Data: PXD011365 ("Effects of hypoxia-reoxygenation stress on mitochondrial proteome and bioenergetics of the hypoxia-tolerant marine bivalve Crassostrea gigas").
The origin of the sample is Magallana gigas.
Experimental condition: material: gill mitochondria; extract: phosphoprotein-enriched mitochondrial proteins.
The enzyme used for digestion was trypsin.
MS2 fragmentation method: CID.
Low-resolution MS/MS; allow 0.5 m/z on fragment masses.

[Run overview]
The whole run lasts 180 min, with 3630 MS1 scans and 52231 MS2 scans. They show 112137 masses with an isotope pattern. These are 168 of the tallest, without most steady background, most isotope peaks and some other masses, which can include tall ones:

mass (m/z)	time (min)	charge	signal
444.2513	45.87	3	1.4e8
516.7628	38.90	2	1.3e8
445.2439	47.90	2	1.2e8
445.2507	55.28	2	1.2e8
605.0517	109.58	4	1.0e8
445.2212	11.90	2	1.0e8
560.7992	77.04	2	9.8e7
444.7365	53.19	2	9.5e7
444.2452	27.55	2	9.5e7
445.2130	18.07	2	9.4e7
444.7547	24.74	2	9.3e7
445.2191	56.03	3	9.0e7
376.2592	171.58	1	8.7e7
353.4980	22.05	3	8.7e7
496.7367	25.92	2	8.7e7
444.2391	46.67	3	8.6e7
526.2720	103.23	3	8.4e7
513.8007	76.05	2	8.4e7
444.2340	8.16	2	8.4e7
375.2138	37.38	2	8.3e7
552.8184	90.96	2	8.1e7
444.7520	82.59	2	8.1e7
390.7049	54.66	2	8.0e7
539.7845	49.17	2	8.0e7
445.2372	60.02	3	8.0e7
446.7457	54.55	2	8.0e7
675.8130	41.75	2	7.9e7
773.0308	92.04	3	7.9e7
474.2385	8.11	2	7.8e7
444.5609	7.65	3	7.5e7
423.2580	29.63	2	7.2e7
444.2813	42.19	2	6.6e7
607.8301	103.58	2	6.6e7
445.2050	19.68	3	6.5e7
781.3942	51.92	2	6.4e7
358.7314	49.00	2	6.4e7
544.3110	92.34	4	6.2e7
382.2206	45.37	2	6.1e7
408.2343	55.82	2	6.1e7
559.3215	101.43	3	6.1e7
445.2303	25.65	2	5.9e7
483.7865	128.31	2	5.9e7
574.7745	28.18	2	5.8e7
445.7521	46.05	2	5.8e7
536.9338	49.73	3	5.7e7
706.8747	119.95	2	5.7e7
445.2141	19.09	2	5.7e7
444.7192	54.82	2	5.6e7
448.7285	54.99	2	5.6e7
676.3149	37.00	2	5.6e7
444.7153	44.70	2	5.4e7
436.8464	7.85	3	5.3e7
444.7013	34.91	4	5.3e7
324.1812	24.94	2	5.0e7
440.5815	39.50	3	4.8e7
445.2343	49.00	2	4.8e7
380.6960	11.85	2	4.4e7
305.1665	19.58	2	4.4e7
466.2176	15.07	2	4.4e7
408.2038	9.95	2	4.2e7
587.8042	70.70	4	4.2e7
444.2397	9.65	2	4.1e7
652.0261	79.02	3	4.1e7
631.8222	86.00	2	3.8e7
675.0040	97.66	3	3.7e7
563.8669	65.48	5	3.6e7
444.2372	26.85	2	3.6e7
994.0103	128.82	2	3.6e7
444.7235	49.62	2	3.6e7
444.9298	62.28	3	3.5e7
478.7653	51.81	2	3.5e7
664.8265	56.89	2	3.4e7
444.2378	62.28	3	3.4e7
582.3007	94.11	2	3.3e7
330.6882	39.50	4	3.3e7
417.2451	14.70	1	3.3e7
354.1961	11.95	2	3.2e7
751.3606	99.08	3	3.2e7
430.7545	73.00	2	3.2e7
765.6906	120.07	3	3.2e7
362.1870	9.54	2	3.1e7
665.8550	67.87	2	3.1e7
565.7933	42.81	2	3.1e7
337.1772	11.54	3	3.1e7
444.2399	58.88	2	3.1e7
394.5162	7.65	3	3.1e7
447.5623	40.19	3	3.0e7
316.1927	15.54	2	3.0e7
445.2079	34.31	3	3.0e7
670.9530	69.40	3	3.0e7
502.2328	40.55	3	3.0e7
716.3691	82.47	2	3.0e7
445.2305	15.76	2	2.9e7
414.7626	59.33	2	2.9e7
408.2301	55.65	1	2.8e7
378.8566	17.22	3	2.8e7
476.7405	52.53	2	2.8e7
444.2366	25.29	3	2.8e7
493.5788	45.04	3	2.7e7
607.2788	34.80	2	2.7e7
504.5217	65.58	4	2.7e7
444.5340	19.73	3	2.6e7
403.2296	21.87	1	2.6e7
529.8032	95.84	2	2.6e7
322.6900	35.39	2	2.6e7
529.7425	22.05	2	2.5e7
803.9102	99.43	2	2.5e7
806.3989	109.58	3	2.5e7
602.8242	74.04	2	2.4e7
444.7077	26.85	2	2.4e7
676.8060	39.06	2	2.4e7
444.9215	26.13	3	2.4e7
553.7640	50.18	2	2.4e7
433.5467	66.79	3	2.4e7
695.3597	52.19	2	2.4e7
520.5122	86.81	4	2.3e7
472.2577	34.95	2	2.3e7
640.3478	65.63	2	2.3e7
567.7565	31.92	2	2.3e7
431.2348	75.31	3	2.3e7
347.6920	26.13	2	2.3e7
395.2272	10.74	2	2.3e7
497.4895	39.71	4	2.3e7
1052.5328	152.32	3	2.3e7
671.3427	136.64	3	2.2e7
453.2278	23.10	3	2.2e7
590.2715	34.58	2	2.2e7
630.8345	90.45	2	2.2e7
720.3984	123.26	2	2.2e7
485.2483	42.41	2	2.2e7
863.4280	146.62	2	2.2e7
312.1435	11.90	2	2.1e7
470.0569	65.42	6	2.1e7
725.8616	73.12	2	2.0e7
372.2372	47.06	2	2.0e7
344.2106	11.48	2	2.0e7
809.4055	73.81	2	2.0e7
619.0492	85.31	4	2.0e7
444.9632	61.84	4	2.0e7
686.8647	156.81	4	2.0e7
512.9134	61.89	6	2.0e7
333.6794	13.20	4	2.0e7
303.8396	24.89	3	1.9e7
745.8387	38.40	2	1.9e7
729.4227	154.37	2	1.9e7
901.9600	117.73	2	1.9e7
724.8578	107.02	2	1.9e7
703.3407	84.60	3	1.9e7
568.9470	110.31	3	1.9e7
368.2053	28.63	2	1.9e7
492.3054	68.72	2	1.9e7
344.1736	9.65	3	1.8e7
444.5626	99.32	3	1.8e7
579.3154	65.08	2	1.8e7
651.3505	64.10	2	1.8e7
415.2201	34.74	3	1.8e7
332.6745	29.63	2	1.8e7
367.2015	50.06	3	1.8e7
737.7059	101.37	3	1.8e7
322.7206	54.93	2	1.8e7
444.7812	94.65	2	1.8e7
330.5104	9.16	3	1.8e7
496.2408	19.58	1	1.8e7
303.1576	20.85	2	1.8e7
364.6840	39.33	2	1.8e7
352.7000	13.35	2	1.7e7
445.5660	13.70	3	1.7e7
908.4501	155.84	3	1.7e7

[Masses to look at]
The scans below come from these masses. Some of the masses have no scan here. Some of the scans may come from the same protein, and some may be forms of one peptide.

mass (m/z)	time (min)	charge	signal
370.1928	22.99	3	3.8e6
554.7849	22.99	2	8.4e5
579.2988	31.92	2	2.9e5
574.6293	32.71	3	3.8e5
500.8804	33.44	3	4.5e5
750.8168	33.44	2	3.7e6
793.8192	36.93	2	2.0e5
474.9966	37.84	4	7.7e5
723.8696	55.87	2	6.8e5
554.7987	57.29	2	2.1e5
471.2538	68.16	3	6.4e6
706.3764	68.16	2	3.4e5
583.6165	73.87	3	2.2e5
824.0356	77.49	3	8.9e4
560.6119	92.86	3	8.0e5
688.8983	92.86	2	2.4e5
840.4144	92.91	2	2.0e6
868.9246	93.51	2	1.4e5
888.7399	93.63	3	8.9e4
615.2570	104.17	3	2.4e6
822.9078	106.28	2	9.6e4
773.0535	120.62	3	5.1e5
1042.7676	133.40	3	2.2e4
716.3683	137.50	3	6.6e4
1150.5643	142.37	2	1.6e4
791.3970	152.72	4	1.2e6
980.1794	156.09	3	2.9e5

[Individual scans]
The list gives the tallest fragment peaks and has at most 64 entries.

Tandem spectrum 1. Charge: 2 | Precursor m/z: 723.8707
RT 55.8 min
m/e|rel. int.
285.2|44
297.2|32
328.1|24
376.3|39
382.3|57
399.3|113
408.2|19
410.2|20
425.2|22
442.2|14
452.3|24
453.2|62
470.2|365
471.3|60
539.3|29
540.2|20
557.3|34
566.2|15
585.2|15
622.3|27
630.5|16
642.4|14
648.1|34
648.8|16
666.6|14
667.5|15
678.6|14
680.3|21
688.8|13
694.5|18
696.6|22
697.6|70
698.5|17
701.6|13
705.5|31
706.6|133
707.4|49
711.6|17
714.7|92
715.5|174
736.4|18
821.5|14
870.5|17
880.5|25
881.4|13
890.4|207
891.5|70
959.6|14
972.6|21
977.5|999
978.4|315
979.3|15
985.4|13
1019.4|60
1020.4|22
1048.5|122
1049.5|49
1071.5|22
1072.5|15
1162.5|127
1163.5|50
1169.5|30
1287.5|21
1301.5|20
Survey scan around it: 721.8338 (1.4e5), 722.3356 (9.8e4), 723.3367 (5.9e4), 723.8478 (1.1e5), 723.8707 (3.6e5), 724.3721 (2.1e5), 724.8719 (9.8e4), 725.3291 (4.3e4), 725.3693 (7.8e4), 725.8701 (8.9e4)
Peaks accounted for:
b2 285.2
y4 376.3
b3-NH3 382.3
b3 399.3
b4-H2O 452.3
b4-NH3 453.2
b4 470.2
b4+i 471.3
a5 539.3
y6 622.3
prec-H2O^2 714.7
y9 880.5
y9+i 881.4
b9 972.6
y10 977.5
y10+i 978.4
y11 1048.5
y11+i 1049.5
b10 1071.5
b10+i 1072.5
y12 1162.5
y12+i 1163.5
Putative peptide: [+57.0215]-LNNAPGSNFVSAAK
Match probability: 55%
Runners-up: another sequence or form, 45%
Protein: Phosphate carrier protein, mitochondrial (CGI_10012871, K1QYT5, Magallana gigas), if the peptide is right

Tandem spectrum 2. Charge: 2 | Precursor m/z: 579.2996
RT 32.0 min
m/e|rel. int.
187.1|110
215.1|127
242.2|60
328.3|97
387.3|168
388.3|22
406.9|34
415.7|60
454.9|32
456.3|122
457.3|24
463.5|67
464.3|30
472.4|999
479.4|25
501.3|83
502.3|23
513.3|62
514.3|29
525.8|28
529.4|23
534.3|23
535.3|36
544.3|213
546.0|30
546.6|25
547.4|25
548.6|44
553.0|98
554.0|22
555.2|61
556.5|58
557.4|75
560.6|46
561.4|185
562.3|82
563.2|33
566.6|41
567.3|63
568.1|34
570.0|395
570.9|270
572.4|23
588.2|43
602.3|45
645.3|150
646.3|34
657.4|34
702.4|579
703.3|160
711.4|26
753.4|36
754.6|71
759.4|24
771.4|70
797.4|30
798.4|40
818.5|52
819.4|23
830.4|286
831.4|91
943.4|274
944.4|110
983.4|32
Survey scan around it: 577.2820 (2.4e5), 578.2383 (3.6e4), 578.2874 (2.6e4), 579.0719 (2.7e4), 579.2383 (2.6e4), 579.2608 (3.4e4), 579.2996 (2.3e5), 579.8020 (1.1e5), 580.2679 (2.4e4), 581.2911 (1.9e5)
Peaks accounted for:
a2 187.1
b2 215.1
b3 328.3
y3 387.3
y3+i 388.3
y8^2 415.7
b4 456.3
b4+i 457.3
y9^2 472.4
y4 501.3
y4+i 502.3
b5 513.3
prec-H2O^2 570.0
y5 588.2
y6 645.3
y6+i 646.3
b7 657.4
y7 702.4
y7+i 703.3
b8-H2O 753.4
b8 771.4
y8 830.4
y8+i 831.4
y9 943.4
y9+i 944.4
b10 983.4
Putative peptide: TILQGGSNPDR
Match probability: 99%
Protein: VWFA domain-containing protein (A0A8W8MZW5, Magallana gigas)

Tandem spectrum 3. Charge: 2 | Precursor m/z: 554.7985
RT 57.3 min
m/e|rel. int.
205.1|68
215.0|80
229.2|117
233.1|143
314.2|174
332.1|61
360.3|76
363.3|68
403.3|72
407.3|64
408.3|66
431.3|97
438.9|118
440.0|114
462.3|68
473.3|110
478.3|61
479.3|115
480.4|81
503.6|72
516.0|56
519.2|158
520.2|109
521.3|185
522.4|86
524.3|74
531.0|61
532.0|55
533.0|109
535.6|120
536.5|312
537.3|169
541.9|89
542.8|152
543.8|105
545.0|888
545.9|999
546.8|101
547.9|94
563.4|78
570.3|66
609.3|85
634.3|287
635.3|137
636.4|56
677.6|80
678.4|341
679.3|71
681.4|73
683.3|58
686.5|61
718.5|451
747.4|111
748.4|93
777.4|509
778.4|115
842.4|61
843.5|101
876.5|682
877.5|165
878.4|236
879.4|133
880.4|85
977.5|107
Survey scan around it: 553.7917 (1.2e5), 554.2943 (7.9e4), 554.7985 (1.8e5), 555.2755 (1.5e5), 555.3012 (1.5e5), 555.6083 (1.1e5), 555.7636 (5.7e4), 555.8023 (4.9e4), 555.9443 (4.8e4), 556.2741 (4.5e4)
Peaks accounted for:
a2 205.1
b2-H2O 215.0
b2 233.1
b3-H2O 314.2
b3 332.1
a4 403.3
b4 431.3
y8^2 438.9
y4 462.3
prec-H2O^2 545.9
y5 563.4
y6 678.4
y6+i 679.3
y7 777.4
y7+i 778.4
b8-H2O 843.5
y8 876.5
y8+i 877.5
y9 977.5
Putative peptide: MTVVDTTITK
Match probability: 99%
Protein: G patch domain-containing protein 1 (A0A8W8JXI4, Magallana gigas)

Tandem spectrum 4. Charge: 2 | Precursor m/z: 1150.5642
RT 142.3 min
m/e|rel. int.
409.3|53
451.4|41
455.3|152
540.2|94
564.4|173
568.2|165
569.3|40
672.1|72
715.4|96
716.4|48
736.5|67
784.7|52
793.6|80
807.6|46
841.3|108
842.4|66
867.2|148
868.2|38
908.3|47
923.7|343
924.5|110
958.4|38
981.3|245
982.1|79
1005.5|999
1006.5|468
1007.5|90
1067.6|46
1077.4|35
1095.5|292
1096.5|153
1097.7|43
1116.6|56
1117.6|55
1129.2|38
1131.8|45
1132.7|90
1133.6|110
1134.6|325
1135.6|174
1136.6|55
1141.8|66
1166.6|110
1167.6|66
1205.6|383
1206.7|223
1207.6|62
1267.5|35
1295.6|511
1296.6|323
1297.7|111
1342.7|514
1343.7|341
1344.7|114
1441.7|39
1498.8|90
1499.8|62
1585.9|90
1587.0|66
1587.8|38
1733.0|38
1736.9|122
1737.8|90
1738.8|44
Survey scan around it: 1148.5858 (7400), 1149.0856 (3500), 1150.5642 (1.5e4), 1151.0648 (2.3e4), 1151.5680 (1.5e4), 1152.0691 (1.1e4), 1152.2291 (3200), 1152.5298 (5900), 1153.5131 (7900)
Peaks accounted for:
y3 451.4
b4 455.3
a5 540.2
y4 564.4
b5 568.2
b5+i 569.3
y12^2 672.1
b6 715.4
b6+i 716.4
y6 736.5
y15^2 793.6
y7 807.6
b8-H2O 841.3
y16^2 867.2
y17^2 923.7
b9 958.4
y18^2 981.3
y9 1005.5
y9+i 1006.5
a10 1067.6
b10-H2O 1077.4
b10 1095.5
b10+i 1096.5
y10-H2O 1116.6
y10 1134.6
y10+i 1135.6
prec-H2O^2 1141.8
b11 1166.6
b11+i 1167.6
y11 1205.6
y11+i 1206.7
a12 1267.5
b12 1295.6
b12+i 1296.6
y12 1342.7
y12+i 1343.7
y13 1441.7
y14 1498.8
y14+i 1499.8
y15 1585.9
y15+i 1587.0
y16 1733.0
b17 1736.9
b17+i 1737.8
Putative peptide: [-17.0265]-QIDDIFSGVHAEPTAGDIIYR
Match probability: 99%
Protein: Uncharacterized protein (A0A8W8HQ45, Magallana gigas)

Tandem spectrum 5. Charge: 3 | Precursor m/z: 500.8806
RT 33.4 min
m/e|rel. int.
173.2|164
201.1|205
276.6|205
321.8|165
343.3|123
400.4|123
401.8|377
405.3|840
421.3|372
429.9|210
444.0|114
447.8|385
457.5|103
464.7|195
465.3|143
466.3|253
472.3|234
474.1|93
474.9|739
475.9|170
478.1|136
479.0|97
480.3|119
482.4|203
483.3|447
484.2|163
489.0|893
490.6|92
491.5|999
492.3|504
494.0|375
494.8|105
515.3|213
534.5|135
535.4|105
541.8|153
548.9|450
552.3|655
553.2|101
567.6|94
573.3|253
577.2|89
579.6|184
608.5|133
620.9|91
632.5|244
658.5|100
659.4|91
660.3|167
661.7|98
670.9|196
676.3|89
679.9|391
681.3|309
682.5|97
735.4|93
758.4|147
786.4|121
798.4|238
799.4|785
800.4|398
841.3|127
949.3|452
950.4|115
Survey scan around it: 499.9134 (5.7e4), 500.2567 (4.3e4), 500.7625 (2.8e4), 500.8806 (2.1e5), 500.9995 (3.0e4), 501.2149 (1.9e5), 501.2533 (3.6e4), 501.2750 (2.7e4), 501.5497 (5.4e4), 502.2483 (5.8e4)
Peaks accounted for:
y5^2 276.6
b7-H2O^2 321.8
b4 343.3
b8-H2O^2 401.8
y4 405.3
y7^2 421.3
y8^2 464.7
b9-H2O^2 466.3
b5 472.3
y9^2 515.3
b10^2 548.9
y5 552.3
y5+i 553.2
b6 573.3
b11^2 577.2
b12^2 620.9
b7 660.3
y12^2 679.9
y6 681.3
y6+i 682.5
y7 841.3
b9 949.3
b9+i 950.4
Putative peptide: AAAEETSC[+57.0215]EFGSNK
Match probability: 99%
Protein: Phosphate carrier protein, mitochondrial (CGI_10012871, K1QYT5, Magallana gigas)

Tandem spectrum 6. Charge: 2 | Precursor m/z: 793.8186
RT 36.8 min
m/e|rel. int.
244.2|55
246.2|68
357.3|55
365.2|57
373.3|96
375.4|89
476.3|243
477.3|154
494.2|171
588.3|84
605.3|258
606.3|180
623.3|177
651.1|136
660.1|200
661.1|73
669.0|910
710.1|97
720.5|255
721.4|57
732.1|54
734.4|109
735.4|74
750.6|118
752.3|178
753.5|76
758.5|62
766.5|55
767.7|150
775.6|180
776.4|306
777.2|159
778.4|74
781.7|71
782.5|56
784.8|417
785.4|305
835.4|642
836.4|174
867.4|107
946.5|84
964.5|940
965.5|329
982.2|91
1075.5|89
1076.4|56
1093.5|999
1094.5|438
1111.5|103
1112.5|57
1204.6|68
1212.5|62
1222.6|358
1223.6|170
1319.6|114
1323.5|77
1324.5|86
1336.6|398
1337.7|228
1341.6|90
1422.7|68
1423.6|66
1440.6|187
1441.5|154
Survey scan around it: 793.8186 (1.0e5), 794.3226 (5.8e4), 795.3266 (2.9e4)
Peaks accounted for:
y2 246.2
y3-H2O 357.3
b3 365.2
y3 375.4
y4 476.3
b4 494.2
y5-NH3 588.3
y5 605.3
b5 623.3
y11^2 669.0
y6 720.5
y6+i 721.4
y12^2 750.6
b6 752.3
b6+i 753.5
prec-H2O^2 784.8
y7 835.4
y7+i 836.4
b7 867.4
y8-H2O 946.5
y8 964.5
y8+i 965.5
b8 982.2
y9-H2O 1075.5
y9 1093.5
y9+i 1094.5
b9 1111.5
b9+i 1112.5
y10-H2O 1204.6
b10 1212.5
y10 1222.6
y10+i 1223.6
y11-NH3 1319.6
b11-H2O 1323.5
b11-NH3 1324.5
y11 1336.6
y11+i 1337.7
b11 1341.6
b12-H2O 1422.7
b12 1440.6
b12+i 1441.5
Putative peptide: SYNEEEDDETEVK
Match probability: 99%
Protein: Uncharacterized protein (A0A8W8HQ45, Magallana gigas)

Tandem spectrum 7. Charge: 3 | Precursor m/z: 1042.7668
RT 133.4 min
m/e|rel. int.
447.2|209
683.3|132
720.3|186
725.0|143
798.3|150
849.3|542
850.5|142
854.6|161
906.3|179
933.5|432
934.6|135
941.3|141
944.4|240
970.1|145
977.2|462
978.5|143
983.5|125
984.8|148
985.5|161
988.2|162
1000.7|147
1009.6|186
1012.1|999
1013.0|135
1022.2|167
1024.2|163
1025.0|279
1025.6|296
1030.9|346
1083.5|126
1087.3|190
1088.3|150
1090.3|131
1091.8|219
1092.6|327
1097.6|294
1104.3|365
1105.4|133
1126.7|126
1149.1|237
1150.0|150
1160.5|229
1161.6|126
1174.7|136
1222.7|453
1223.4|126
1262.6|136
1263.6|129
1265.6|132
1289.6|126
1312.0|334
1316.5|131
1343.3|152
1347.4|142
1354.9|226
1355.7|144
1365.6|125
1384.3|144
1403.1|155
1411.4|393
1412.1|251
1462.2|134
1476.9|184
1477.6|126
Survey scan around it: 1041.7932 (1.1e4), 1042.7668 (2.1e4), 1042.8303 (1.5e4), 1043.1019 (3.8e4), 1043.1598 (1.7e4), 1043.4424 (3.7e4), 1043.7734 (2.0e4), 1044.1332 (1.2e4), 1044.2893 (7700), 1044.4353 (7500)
Peaks accounted for:
y4 447.2
b5 683.3
y6 720.3
y13^2 725.0
y14^2 798.3
y7 849.3
y7+i 850.5
y16^2 906.3
b7 944.4
y18^2 1012.1
y19^2 1091.8
b8 1104.3
b8+i 1105.4
y20^2 1149.1
y21^2 1222.7
y11 1262.6
y11+i 1263.6
b23^2 1384.3
b25^2 1476.9
Putative peptide: EYNFEFNC[+57.0215]PNSEFDAGDLQEC[+57.0215]ISNAR
Match probability: 99%
Protein: G patch domain-containing protein 1 (A0A8W8JXI4, Magallana gigas)

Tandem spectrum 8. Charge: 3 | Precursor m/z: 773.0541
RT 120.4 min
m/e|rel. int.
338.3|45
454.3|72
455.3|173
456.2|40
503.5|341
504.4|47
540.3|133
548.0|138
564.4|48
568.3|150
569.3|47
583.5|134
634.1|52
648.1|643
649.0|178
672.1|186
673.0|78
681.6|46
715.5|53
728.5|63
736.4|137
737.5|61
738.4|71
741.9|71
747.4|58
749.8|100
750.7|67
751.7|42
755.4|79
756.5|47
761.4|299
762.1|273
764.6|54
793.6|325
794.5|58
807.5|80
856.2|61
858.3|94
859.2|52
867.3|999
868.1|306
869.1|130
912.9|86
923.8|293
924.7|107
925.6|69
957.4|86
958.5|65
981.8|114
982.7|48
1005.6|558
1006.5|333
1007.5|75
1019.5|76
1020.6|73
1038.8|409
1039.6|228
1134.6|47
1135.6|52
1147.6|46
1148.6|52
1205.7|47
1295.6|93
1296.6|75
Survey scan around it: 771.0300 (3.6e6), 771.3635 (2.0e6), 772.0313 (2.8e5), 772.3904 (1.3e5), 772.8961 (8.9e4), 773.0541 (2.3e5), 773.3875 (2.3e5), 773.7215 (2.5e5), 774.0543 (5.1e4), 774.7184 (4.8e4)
Compared with scan 4, this peptide measures about 17.03 Da heavier. Shared peaks include that scan's y7, y9, y10, y11, y12^2, y15^2, y16^2 and y17^2.
Peaks accounted for:
y2 338.3
b4-H2O 454.3
y9^2 503.5
b10-H2O^2 548.0
y4 564.4
b11-H2O^2 583.5
b12-H2O^2 648.1
y12^2 672.1
y6 736.4
y6+i 737.5
y14^2 749.8
y15^2 793.6
y7 807.5
b8-H2O or y16-H2O^2 858.3
y16^2 867.3
y17^2 923.8
b9-H2O 957.4
y9 1005.6
y9+i 1006.5
y19^2 1038.8
y10 1134.6
y11 1205.7
b12-NH3 1295.6
b12-NH3+i 1296.6
Putative peptide: QIDDIFSGVHAEPTAGDIIYR
Match probability: 99%
Protein: Uncharacterized protein (A0A8W8HQ45, Magallana gigas)

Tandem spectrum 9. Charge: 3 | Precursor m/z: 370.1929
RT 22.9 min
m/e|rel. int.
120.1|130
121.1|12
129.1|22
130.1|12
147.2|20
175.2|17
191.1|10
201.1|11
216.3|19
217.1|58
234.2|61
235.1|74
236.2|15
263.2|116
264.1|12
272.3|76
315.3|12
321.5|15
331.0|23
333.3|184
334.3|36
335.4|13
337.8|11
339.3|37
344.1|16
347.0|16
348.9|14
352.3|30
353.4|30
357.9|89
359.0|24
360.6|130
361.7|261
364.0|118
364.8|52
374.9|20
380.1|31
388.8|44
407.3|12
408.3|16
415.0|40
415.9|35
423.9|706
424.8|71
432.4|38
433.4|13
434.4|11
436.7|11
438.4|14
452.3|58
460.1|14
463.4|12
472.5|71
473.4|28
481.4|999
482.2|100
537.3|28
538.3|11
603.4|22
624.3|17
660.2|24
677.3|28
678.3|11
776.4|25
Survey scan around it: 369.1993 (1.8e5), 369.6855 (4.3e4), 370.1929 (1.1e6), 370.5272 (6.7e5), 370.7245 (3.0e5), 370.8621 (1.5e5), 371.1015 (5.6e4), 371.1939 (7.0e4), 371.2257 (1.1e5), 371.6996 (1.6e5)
Peaks accounted for:
F immonium 120.1
y2 234.2
a2 235.1
b2 263.2
y3 333.3
b6^2 339.3
b7^2 388.8
y8^2 423.9
y4 432.4
y4+i 433.4
y9^2 481.4
y6 603.4
b6 677.3
b6+i 678.3
b7 776.4
Putative peptide: FDDKGNVVSK
Match probability: 99%
Protein: Dihydrolipoamide acetyltransferase component of pyruvate dehydrogenase complex (A0A8W8IKB9, Magallana gigas)

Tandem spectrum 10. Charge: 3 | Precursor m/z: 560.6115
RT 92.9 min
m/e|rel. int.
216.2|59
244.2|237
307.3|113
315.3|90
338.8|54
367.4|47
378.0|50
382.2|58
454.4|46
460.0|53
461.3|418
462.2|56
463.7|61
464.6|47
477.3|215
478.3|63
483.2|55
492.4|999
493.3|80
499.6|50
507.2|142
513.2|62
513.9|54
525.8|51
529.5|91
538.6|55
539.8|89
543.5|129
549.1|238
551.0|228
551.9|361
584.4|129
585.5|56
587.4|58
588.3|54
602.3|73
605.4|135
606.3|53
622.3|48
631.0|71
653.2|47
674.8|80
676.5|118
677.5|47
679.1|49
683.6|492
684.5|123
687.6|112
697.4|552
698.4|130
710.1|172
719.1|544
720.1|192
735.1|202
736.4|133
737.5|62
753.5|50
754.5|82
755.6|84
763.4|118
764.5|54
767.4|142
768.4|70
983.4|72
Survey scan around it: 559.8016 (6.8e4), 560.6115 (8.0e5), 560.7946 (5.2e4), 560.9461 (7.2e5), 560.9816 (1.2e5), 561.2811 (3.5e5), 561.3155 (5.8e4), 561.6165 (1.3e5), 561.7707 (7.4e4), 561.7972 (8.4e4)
Peaks accounted for:
a2 216.2
b2 244.2
y2 307.3
b3 315.3
y6^2 338.8
b8^2 378.0
y7^2 382.2
y4 477.3
y4+i 478.3
y9^2 492.4
b5 513.2
b11-H2O^2 529.5
y10-H2O^2 539.8
y10^2 549.1
b6 or y11^2 584.4
y5-H2O 587.4
y5 605.4
y5+i 606.3
b13^2 631.0
y6 676.5
y6+i 677.5
y13^2 683.6
b14^2 687.6
b7 697.4
b7+i 698.4
y14-H2O^2 710.1
y14^2 719.1
b8 754.5
y7 763.4
y7+i 764.5
b15^2 767.4
Putative peptide: GWAPTAIGYSAQGLC[+57.0215]K
Match probability: 99%
Protein: Phosphate carrier protein, mitochondrial (CGI_10012871, K1QYT5, Magallana gigas)

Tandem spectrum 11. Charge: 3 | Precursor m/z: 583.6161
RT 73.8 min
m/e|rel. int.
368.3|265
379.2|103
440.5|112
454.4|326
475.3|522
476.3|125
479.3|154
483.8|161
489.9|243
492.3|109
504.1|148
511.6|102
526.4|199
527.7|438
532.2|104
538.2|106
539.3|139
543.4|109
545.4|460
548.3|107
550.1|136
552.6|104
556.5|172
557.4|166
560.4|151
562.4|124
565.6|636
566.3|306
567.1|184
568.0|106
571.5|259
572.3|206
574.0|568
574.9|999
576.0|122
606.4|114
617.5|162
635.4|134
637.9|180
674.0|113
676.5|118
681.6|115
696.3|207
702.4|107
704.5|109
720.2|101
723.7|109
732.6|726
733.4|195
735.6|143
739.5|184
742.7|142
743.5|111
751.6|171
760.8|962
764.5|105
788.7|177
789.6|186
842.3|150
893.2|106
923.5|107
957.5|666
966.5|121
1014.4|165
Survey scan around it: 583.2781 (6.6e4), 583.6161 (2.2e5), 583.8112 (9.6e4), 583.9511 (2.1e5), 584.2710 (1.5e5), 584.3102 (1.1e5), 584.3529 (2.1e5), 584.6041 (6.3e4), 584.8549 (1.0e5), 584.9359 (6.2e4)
Peaks accounted for:
y7^2 454.4
y3 475.3
y3+i 476.3
b5 543.4
y14^3 545.4
b12^2 637.9
y12^2 732.6
b8 842.3
b10 1014.4
Putative peptide: DGLTRPSDGDFLYHR
Match probability: 99%
Protein: VWFA domain-containing protein (A0A8W8MZW5, Magallana gigas)

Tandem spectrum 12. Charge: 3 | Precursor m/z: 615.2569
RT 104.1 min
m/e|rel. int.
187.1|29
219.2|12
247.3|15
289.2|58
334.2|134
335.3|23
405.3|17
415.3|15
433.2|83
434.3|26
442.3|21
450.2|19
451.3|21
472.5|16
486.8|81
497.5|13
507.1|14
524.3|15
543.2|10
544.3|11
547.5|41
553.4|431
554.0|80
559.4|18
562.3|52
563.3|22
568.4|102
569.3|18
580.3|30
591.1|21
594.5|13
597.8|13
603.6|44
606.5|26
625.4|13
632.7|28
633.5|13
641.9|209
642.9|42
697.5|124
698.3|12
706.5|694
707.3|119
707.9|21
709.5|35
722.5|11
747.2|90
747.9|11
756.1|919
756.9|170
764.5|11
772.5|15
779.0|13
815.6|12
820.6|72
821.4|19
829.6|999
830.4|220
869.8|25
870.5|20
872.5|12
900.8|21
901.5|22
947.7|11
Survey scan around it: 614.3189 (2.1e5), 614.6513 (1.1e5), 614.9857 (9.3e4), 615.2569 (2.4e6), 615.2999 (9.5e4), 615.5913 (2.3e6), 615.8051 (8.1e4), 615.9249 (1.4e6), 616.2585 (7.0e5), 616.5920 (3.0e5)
Peaks accounted for:
y3^2 187.1
b5-H2O 562.3
b5 580.3
y10^2 632.7
y13-NH3^2 747.2
Putative peptide: C[+71.0371]C[+57.0215]GTSQC[+57.0215]TRC[+57.0215]SVPEK
Match probability: 35%
Runners-up: another sequence or form, 65%
Protein: G patch domain-containing protein 1 (A0A8W8JXI4, Magallana gigas), if the peptide is right

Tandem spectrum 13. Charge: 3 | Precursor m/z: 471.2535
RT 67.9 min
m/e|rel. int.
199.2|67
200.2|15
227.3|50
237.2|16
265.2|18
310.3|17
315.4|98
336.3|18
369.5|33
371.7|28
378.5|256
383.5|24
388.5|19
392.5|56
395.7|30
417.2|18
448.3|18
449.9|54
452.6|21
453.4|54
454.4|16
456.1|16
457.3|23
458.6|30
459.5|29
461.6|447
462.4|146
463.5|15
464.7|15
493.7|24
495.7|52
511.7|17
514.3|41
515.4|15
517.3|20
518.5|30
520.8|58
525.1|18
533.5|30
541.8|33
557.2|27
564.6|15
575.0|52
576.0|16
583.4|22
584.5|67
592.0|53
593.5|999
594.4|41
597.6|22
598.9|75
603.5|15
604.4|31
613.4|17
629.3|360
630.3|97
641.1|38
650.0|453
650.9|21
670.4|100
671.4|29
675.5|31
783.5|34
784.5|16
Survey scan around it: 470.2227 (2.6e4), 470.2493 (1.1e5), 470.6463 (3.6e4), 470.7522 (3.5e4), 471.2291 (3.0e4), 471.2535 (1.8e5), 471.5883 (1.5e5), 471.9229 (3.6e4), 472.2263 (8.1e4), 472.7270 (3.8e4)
Peaks accounted for:
a2 199.2
b2 227.3
y5^2 315.4
y6^2 371.7
b8^2 449.9
y3 457.3
y4 514.3
y4+i 515.4
y10^2 593.5
y5 629.3
y5+i 630.3
y11^2 650.0
b6 670.4
b6+i 671.4
b7 783.5
b7+i 784.5
Putative peptide: ILKEEGIN[+0.9840]GFYK
Match probability: 99%
Protein: Phosphate carrier protein, mitochondrial (CGI_10012871, K1QYT5, Magallana gigas)

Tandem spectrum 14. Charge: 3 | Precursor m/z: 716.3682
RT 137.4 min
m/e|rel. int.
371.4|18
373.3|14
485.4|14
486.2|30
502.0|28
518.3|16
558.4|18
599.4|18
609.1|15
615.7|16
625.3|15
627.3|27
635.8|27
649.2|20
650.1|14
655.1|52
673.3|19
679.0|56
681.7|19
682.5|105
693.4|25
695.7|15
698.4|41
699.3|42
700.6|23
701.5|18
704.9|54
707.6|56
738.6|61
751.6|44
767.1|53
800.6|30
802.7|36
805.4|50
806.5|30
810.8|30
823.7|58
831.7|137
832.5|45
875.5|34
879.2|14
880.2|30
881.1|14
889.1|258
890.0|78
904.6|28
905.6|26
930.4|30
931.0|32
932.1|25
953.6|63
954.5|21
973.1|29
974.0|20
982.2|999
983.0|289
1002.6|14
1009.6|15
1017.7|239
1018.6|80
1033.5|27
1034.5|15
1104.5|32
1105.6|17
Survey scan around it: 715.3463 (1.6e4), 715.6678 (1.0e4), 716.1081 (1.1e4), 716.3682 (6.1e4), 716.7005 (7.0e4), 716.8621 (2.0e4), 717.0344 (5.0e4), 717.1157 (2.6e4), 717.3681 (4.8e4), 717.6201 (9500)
Peaks accounted for:
b5 486.2
y13^2 738.6
y15^2 831.7
y16^2 889.1
y17^2 953.6
y18^2 982.2
y19^2 1017.7
Putative peptide: IAGEDGEINLEEFKDALGVK
Match probability: 90%
Protein: NADPH oxidase 5 (A0A8W8NWY0, Magallana gigas)

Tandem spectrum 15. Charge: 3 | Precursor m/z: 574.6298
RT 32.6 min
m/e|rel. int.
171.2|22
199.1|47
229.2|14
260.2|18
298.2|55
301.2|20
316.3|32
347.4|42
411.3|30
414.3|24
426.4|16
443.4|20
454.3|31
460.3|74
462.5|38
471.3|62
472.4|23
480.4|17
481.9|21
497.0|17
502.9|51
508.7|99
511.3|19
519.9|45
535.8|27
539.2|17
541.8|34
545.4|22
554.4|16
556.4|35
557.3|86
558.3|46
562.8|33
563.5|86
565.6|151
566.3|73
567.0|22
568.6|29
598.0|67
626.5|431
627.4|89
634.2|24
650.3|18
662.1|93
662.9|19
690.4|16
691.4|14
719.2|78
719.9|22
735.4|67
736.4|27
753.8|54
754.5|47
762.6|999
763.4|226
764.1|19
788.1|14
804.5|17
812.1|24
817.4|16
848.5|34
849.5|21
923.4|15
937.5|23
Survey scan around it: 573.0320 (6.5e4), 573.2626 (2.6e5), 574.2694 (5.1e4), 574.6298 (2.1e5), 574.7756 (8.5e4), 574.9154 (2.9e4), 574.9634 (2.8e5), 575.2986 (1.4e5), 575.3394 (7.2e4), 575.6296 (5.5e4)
Peaks accounted for:
a2 171.2
b2 199.1
b5 471.3
b5+i 472.4
y16^3 508.7
y10^2 519.9
b12^2 545.4
a7 557.3
y12^2 598.0
y13^2 626.5
y14^2 662.1
y16^2 762.6
y17^2 812.1
Putative peptide: VVSNAGGVNPHGC[+57.0215]AAALK
Match probability: 99%
Protein: DUF1446 domain-containing protein (A0A8W8LBU8, Magallana gigas)

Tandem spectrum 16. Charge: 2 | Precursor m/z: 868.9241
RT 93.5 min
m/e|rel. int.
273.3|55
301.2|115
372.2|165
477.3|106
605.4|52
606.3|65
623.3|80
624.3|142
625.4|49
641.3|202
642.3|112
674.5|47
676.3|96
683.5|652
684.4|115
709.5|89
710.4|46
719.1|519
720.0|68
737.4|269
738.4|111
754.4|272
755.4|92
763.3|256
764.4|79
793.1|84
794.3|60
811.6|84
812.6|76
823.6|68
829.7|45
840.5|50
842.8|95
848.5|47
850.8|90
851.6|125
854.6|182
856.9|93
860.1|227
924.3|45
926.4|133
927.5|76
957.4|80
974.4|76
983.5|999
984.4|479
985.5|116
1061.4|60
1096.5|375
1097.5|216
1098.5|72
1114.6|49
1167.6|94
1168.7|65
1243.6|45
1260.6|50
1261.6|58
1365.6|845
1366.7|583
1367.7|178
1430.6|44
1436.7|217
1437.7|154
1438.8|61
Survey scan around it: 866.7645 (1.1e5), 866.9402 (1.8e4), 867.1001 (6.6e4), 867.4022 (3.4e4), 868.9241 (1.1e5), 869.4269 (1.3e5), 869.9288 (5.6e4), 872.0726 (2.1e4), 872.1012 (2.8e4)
Peaks accounted for:
b2 301.2
b3 372.2
y4 477.3
y5 605.4
b6-H2O 623.3
b6 641.3
b6+i 642.3
y6 676.3
y13^2 683.5
y14^2 719.1
b7-NH3 737.4
b7-NH3+i 738.4
b7 754.4
b7+i 755.4
y7 763.3
y7+i 764.4
prec-H2O^2 860.1
y8 926.4
y8+i 927.5
b9-NH3 957.4
b9 974.4
y9 983.5
y9+i 984.4
b10 1061.4
y10 1096.5
y10+i 1097.5
b11-H2O 1114.6
y11 1167.6
y11+i 1168.7
b12-NH3 1243.6
b12 1260.6
y13 1365.6
y13+i 1366.7
b14 1430.6
y14 1436.7
y14+i 1437.7
Putative peptide: [+57.0215]-GWAPTAIGYSAQGLC[+57.0215]K
Match probability: 45%
Runners-up: another sequence or form, 55%
Protein: Phosphate carrier protein, mitochondrial (CGI_10012871, K1QYT5, Magallana gigas), if the peptide is right

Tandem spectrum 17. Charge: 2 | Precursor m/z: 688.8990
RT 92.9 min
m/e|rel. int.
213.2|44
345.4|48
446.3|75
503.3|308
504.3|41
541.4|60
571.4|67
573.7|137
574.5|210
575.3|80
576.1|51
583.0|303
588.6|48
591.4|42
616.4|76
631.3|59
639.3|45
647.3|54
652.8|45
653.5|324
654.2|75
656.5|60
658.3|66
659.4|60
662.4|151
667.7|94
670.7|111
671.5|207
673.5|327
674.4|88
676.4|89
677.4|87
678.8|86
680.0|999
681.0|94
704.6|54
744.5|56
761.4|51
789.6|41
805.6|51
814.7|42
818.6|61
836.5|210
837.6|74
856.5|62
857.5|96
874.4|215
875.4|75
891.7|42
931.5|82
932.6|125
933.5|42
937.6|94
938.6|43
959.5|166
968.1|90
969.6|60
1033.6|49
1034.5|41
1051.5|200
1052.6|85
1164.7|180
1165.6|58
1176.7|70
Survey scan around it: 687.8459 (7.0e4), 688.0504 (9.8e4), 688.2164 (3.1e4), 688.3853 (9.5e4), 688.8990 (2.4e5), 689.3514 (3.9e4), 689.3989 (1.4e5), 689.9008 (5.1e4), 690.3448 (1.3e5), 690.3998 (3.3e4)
Peaks accounted for:
b2 213.2
y3 345.4
y4 446.3
y5 503.3
y5+i 504.3
b5 541.4
y11^2 583.0
y6 616.4
y7-NH3 656.5
y7 673.5
y7+i 674.4
a6 676.4
prec-H2O^2 680.0
b6 704.6
b7-NH3 744.5
b7 761.4
y8-H2O 818.6
y8 836.5
y8+i 837.6
b8-H2O 856.5
b8-NH3 857.5
b8 874.4
b8+i 875.4
b9 931.5
y9 937.6
y9+i 938.6
y10-H2O 1033.6
y10 1051.5
y10+i 1052.6
y11 1164.7
y11+i 1165.6
Putative peptide: VIINTYGIGTGLR
Match probability: 99%
Protein: VWFA domain-containing protein (A0A8W8MZW5, Magallana gigas)

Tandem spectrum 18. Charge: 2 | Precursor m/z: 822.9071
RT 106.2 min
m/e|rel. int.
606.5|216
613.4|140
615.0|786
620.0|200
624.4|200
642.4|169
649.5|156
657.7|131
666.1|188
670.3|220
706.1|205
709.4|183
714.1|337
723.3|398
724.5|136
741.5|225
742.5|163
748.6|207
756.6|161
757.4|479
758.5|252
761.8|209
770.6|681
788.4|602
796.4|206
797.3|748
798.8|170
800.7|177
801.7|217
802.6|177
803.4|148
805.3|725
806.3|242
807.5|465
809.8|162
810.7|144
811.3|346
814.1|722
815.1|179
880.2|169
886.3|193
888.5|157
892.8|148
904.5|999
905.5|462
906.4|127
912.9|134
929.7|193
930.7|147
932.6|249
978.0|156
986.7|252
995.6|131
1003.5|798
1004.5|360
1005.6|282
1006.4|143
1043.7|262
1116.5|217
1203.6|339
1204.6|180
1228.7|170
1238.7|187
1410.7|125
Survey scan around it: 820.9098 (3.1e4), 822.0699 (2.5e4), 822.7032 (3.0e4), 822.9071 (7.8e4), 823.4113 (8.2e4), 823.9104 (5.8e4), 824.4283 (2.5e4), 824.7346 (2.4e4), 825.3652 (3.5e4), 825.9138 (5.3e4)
Peaks accounted for:
b6-H2O 624.4
b6 642.4
y6 670.3
b7 741.5
y7 757.4
prec-H2O^2 814.1
b8 888.5
y8 904.5
y8+i 905.5
y9 1003.5
y9+i 1004.5
y10 1116.5
y11 1203.6
y11+i 1204.6
Putative peptide: EAIQSLVFSDSYTGK
Match probability: 99%
Protein: Syntaxin-binding protein 5 (CGI_10019031, K1Q7B3, Magallana gigas)

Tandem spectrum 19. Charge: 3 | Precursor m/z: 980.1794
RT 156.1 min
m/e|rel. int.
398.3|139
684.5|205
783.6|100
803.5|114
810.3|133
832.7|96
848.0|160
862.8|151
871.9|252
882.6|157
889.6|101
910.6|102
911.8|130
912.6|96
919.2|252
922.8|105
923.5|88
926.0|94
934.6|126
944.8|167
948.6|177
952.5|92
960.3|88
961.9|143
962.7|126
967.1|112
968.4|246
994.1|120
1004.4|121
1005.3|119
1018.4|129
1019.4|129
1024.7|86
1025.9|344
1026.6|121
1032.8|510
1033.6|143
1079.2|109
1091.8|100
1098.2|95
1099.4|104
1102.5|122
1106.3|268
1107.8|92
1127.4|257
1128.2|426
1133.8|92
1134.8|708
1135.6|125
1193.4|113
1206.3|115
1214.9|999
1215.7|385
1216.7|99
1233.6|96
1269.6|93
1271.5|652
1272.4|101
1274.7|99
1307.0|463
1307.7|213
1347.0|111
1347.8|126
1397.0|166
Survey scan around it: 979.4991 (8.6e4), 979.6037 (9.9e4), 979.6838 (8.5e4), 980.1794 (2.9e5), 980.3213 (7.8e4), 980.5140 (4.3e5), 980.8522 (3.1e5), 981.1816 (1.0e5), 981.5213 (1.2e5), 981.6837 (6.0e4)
Peaks accounted for:
b3 398.3
y6 684.5
y7 783.6
y24^3 848.0
y16^2 862.8
y8 882.6
y17^2 919.2
y19^2 1004.4
y20^2 1032.8
b10 1102.5
y21^2 1106.3
b21^2 1128.2
y22^2 1134.8
y23^2 1214.9
b23^2 1233.6
y24^2 1271.5
y12-H2O or a12 1274.7
y25^2 1307.0
b26^2 1397.0
Putative peptide: YYALC[+57.0215]GFGGILSC[+71.0371]GITHTAVVPLDLVK
Match probability: 60%
Runners-up: another sequence or form, 40%
Protein: Phosphate carrier protein, mitochondrial (CGI_10012871, K1QYT5, Magallana gigas), if the peptide is right

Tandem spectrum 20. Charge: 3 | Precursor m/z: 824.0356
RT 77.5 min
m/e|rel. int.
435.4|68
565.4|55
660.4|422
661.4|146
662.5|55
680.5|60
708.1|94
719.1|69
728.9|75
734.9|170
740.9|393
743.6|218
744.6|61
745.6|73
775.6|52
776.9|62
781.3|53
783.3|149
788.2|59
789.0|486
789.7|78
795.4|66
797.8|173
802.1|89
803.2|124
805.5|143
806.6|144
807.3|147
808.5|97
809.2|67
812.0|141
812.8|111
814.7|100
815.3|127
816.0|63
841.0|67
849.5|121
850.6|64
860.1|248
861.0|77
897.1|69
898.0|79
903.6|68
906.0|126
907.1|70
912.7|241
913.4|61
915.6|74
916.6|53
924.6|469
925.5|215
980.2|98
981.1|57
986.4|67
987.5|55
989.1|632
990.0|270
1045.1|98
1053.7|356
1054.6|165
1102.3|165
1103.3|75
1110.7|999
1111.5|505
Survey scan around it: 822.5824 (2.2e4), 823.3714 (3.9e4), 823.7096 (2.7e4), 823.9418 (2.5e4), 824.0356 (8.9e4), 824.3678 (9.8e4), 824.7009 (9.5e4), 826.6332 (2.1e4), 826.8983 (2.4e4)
Peaks accounted for:
y3 435.4
y5 660.4
y5+i 661.4
y11^2 680.5
y18^3 740.9
b14^2 849.5
y14^2 860.1
b15^2 906.0
y15^2 924.6
y16^2 989.1
y17^2 1053.7
y18^2 1110.7
Putative peptide: SYNEEEDDETEVKEIPQYPR
Match probability: 99%
Protein: Uncharacterized protein (A0A8W8HQ45, Magallana gigas)

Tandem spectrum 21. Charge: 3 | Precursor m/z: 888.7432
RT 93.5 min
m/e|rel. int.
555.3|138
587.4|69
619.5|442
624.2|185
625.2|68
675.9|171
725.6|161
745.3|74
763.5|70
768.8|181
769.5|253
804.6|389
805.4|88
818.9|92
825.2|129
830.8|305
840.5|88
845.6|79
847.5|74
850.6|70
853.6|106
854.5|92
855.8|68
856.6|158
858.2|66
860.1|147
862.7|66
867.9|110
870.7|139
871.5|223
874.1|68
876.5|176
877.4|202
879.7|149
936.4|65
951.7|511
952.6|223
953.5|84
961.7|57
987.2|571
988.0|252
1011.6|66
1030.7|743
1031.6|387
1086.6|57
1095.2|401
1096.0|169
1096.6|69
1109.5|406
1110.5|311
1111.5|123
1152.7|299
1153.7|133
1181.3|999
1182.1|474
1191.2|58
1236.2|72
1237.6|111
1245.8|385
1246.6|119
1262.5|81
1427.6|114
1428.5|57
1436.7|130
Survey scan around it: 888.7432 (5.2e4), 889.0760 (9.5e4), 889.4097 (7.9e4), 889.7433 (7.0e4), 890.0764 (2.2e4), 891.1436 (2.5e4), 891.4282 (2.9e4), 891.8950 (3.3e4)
Peaks accounted for:
y11^2 555.3
y12^2 619.5
y6 624.2
y6+i 625.2
y13^2 675.9
y14^2 725.6
b8-H2O 745.3
b8 763.5
y15^2 or y22^3 768.8
y16^2 804.6
y24^3 830.8
y25^3 860.1
y18^2 951.7
y19^2 987.2
y20^2 1030.7
y21^2 1095.2
y11 1109.5
y11+i 1110.5
y22^2 1152.7
y23^2 1181.3
y12 1237.6
y24^2 or b25^2 1245.8
b14 1427.6
b14+i 1428.5
Putative peptide: SSEGDESAMYASVIKPTTSVGYDGGR
Match probability: 99%
Protein: Uncharacterized protein (A0A8W8HQ45, Magallana gigas)

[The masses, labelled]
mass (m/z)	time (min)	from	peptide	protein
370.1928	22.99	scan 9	FDDKGNVVSK	Dihydrolipoamide acetyltransferase component of pyruvate dehydrogenase complex (A0A8W8IKB9)
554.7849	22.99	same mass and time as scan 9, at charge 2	FDDKGNVVSK	Dihydrolipoamide acetyltransferase component of pyruvate dehydrogenase complex (A0A8W8IKB9)
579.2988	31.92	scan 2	TILQGGSNPDR	VWFA domain-containing protein (A0A8W8MZW5)
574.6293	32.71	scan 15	VVSNAGGVNPHGC[+57.0215]AAALK	DUF1446 domain-containing protein (A0A8W8LBU8)
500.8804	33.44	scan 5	AAAEETSC[+57.0215]EFGSNK	Phosphate carrier protein, mitochondrial (K1QYT5)
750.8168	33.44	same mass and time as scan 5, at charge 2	AAAEETSC[+57.0215]EFGSNK	Phosphate carrier protein, mitochondrial (K1QYT5)
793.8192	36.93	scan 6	SYNEEEDDETEVK	Uncharacterized protein (A0A8W8HQ45)
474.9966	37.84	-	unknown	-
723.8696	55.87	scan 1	[+57.0215]-LNNAPGSNFVSAAK (uncertain)	Phosphate carrier protein, mitochondrial (K1QYT5), if the peptide is right
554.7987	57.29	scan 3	MTVVDTTITK	G patch domain-containing protein 1 (A0A8W8JXI4)
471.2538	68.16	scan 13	ILKEEGIN[+0.9840]GFYK	Phosphate carrier protein, mitochondrial (K1QYT5)
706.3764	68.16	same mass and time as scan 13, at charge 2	ILKEEGIN[+0.9840]GFYK	Phosphate carrier protein, mitochondrial (K1QYT5)
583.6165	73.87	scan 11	DGLTRPSDGDFLYHR	VWFA domain-containing protein (A0A8W8MZW5)
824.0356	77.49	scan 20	SYNEEEDDETEVKEIPQYPR	Uncharacterized protein (A0A8W8HQ45)
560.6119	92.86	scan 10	GWAPTAIGYSAQGLC[+57.0215]K	Phosphate carrier protein, mitochondrial (K1QYT5)
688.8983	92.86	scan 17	VIINTYGIGTGLR	VWFA domain-containing protein (A0A8W8MZW5)
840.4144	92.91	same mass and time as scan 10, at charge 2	GWAPTAIGYSAQGLC[+57.0215]K	Phosphate carrier protein, mitochondrial (K1QYT5)
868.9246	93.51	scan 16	[+57.0215]-GWAPTAIGYSAQGLC[+57.0215]K (only a guess)	Phosphate carrier protein, mitochondrial (K1QYT5), if the peptide is right
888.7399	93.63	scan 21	SSEGDESAMYASVIKPTTSVGYDGGR	Uncharacterized protein (A0A8W8HQ45)
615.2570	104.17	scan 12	C[+71.0371]C[+57.0215]GTSQC[+57.0215]TRC[+57.0215]SVPEK (only a guess)	G patch domain-containing protein 1 (A0A8W8JXI4), if the peptide is right
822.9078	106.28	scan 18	EAIQSLVFSDSYTGK	Syntaxin-binding protein 5 (K1Q7B3)
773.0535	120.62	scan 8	QIDDIFSGVHAEPTAGDIIYR	Uncharacterized protein (A0A8W8HQ45)
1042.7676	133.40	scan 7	EYNFEFNC[+57.0215]PNSEFDAGDLQEC[+57.0215]ISNAR	G patch domain-containing protein 1 (A0A8W8JXI4)
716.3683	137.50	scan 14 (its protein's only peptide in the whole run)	IAGEDGEINLEEFKDALGVK	NADPH oxidase 5 (A0A8W8NWY0) (rests on one peptide)
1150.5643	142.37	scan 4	[-17.0265]-QIDDIFSGVHAEPTAGDIIYR	Uncharacterized protein (A0A8W8HQ45)
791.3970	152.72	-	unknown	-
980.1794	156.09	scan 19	YYALC[+57.0215]GFGGILSC[+71.0371]GITHTAVVPLDLVK (uncertain)	Phosphate carrier protein, mitochondrial (K1QYT5), if the peptide is right

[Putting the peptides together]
- Scans 2, 11 and 17: 3 peptides of VWFA domain-containing protein (A0A8W8MZW5, Magallana gigas). These scans cover residues 357-369, 593-607 and 764-774 of its 1122 residues.
- Scans 3 and 7: 2 peptides of G patch domain-containing protein 1 (A0A8W8JXI4, Magallana gigas). These scans cover residues 1655-1664 and 2331-2356 of its 2665 residues. Scan 12 may belong here too.
- Scans 4, 6, 8, 20 and 21: 4 peptides of Uncharacterized protein (A0A8W8HQ45, Magallana gigas). These scans cover residues 298-318, 365-390 and 420-439 of its 655 residues.
- Scans 5, 10 and 13: 3 peptides of Phosphate carrier protein, mitochondrial (CGI_10012871, K1QYT5, Magallana gigas). These scans cover residues 191-204, 263-278 and 348-359 of its 503 residues. Scans 1, 16 and 19 may belong here too.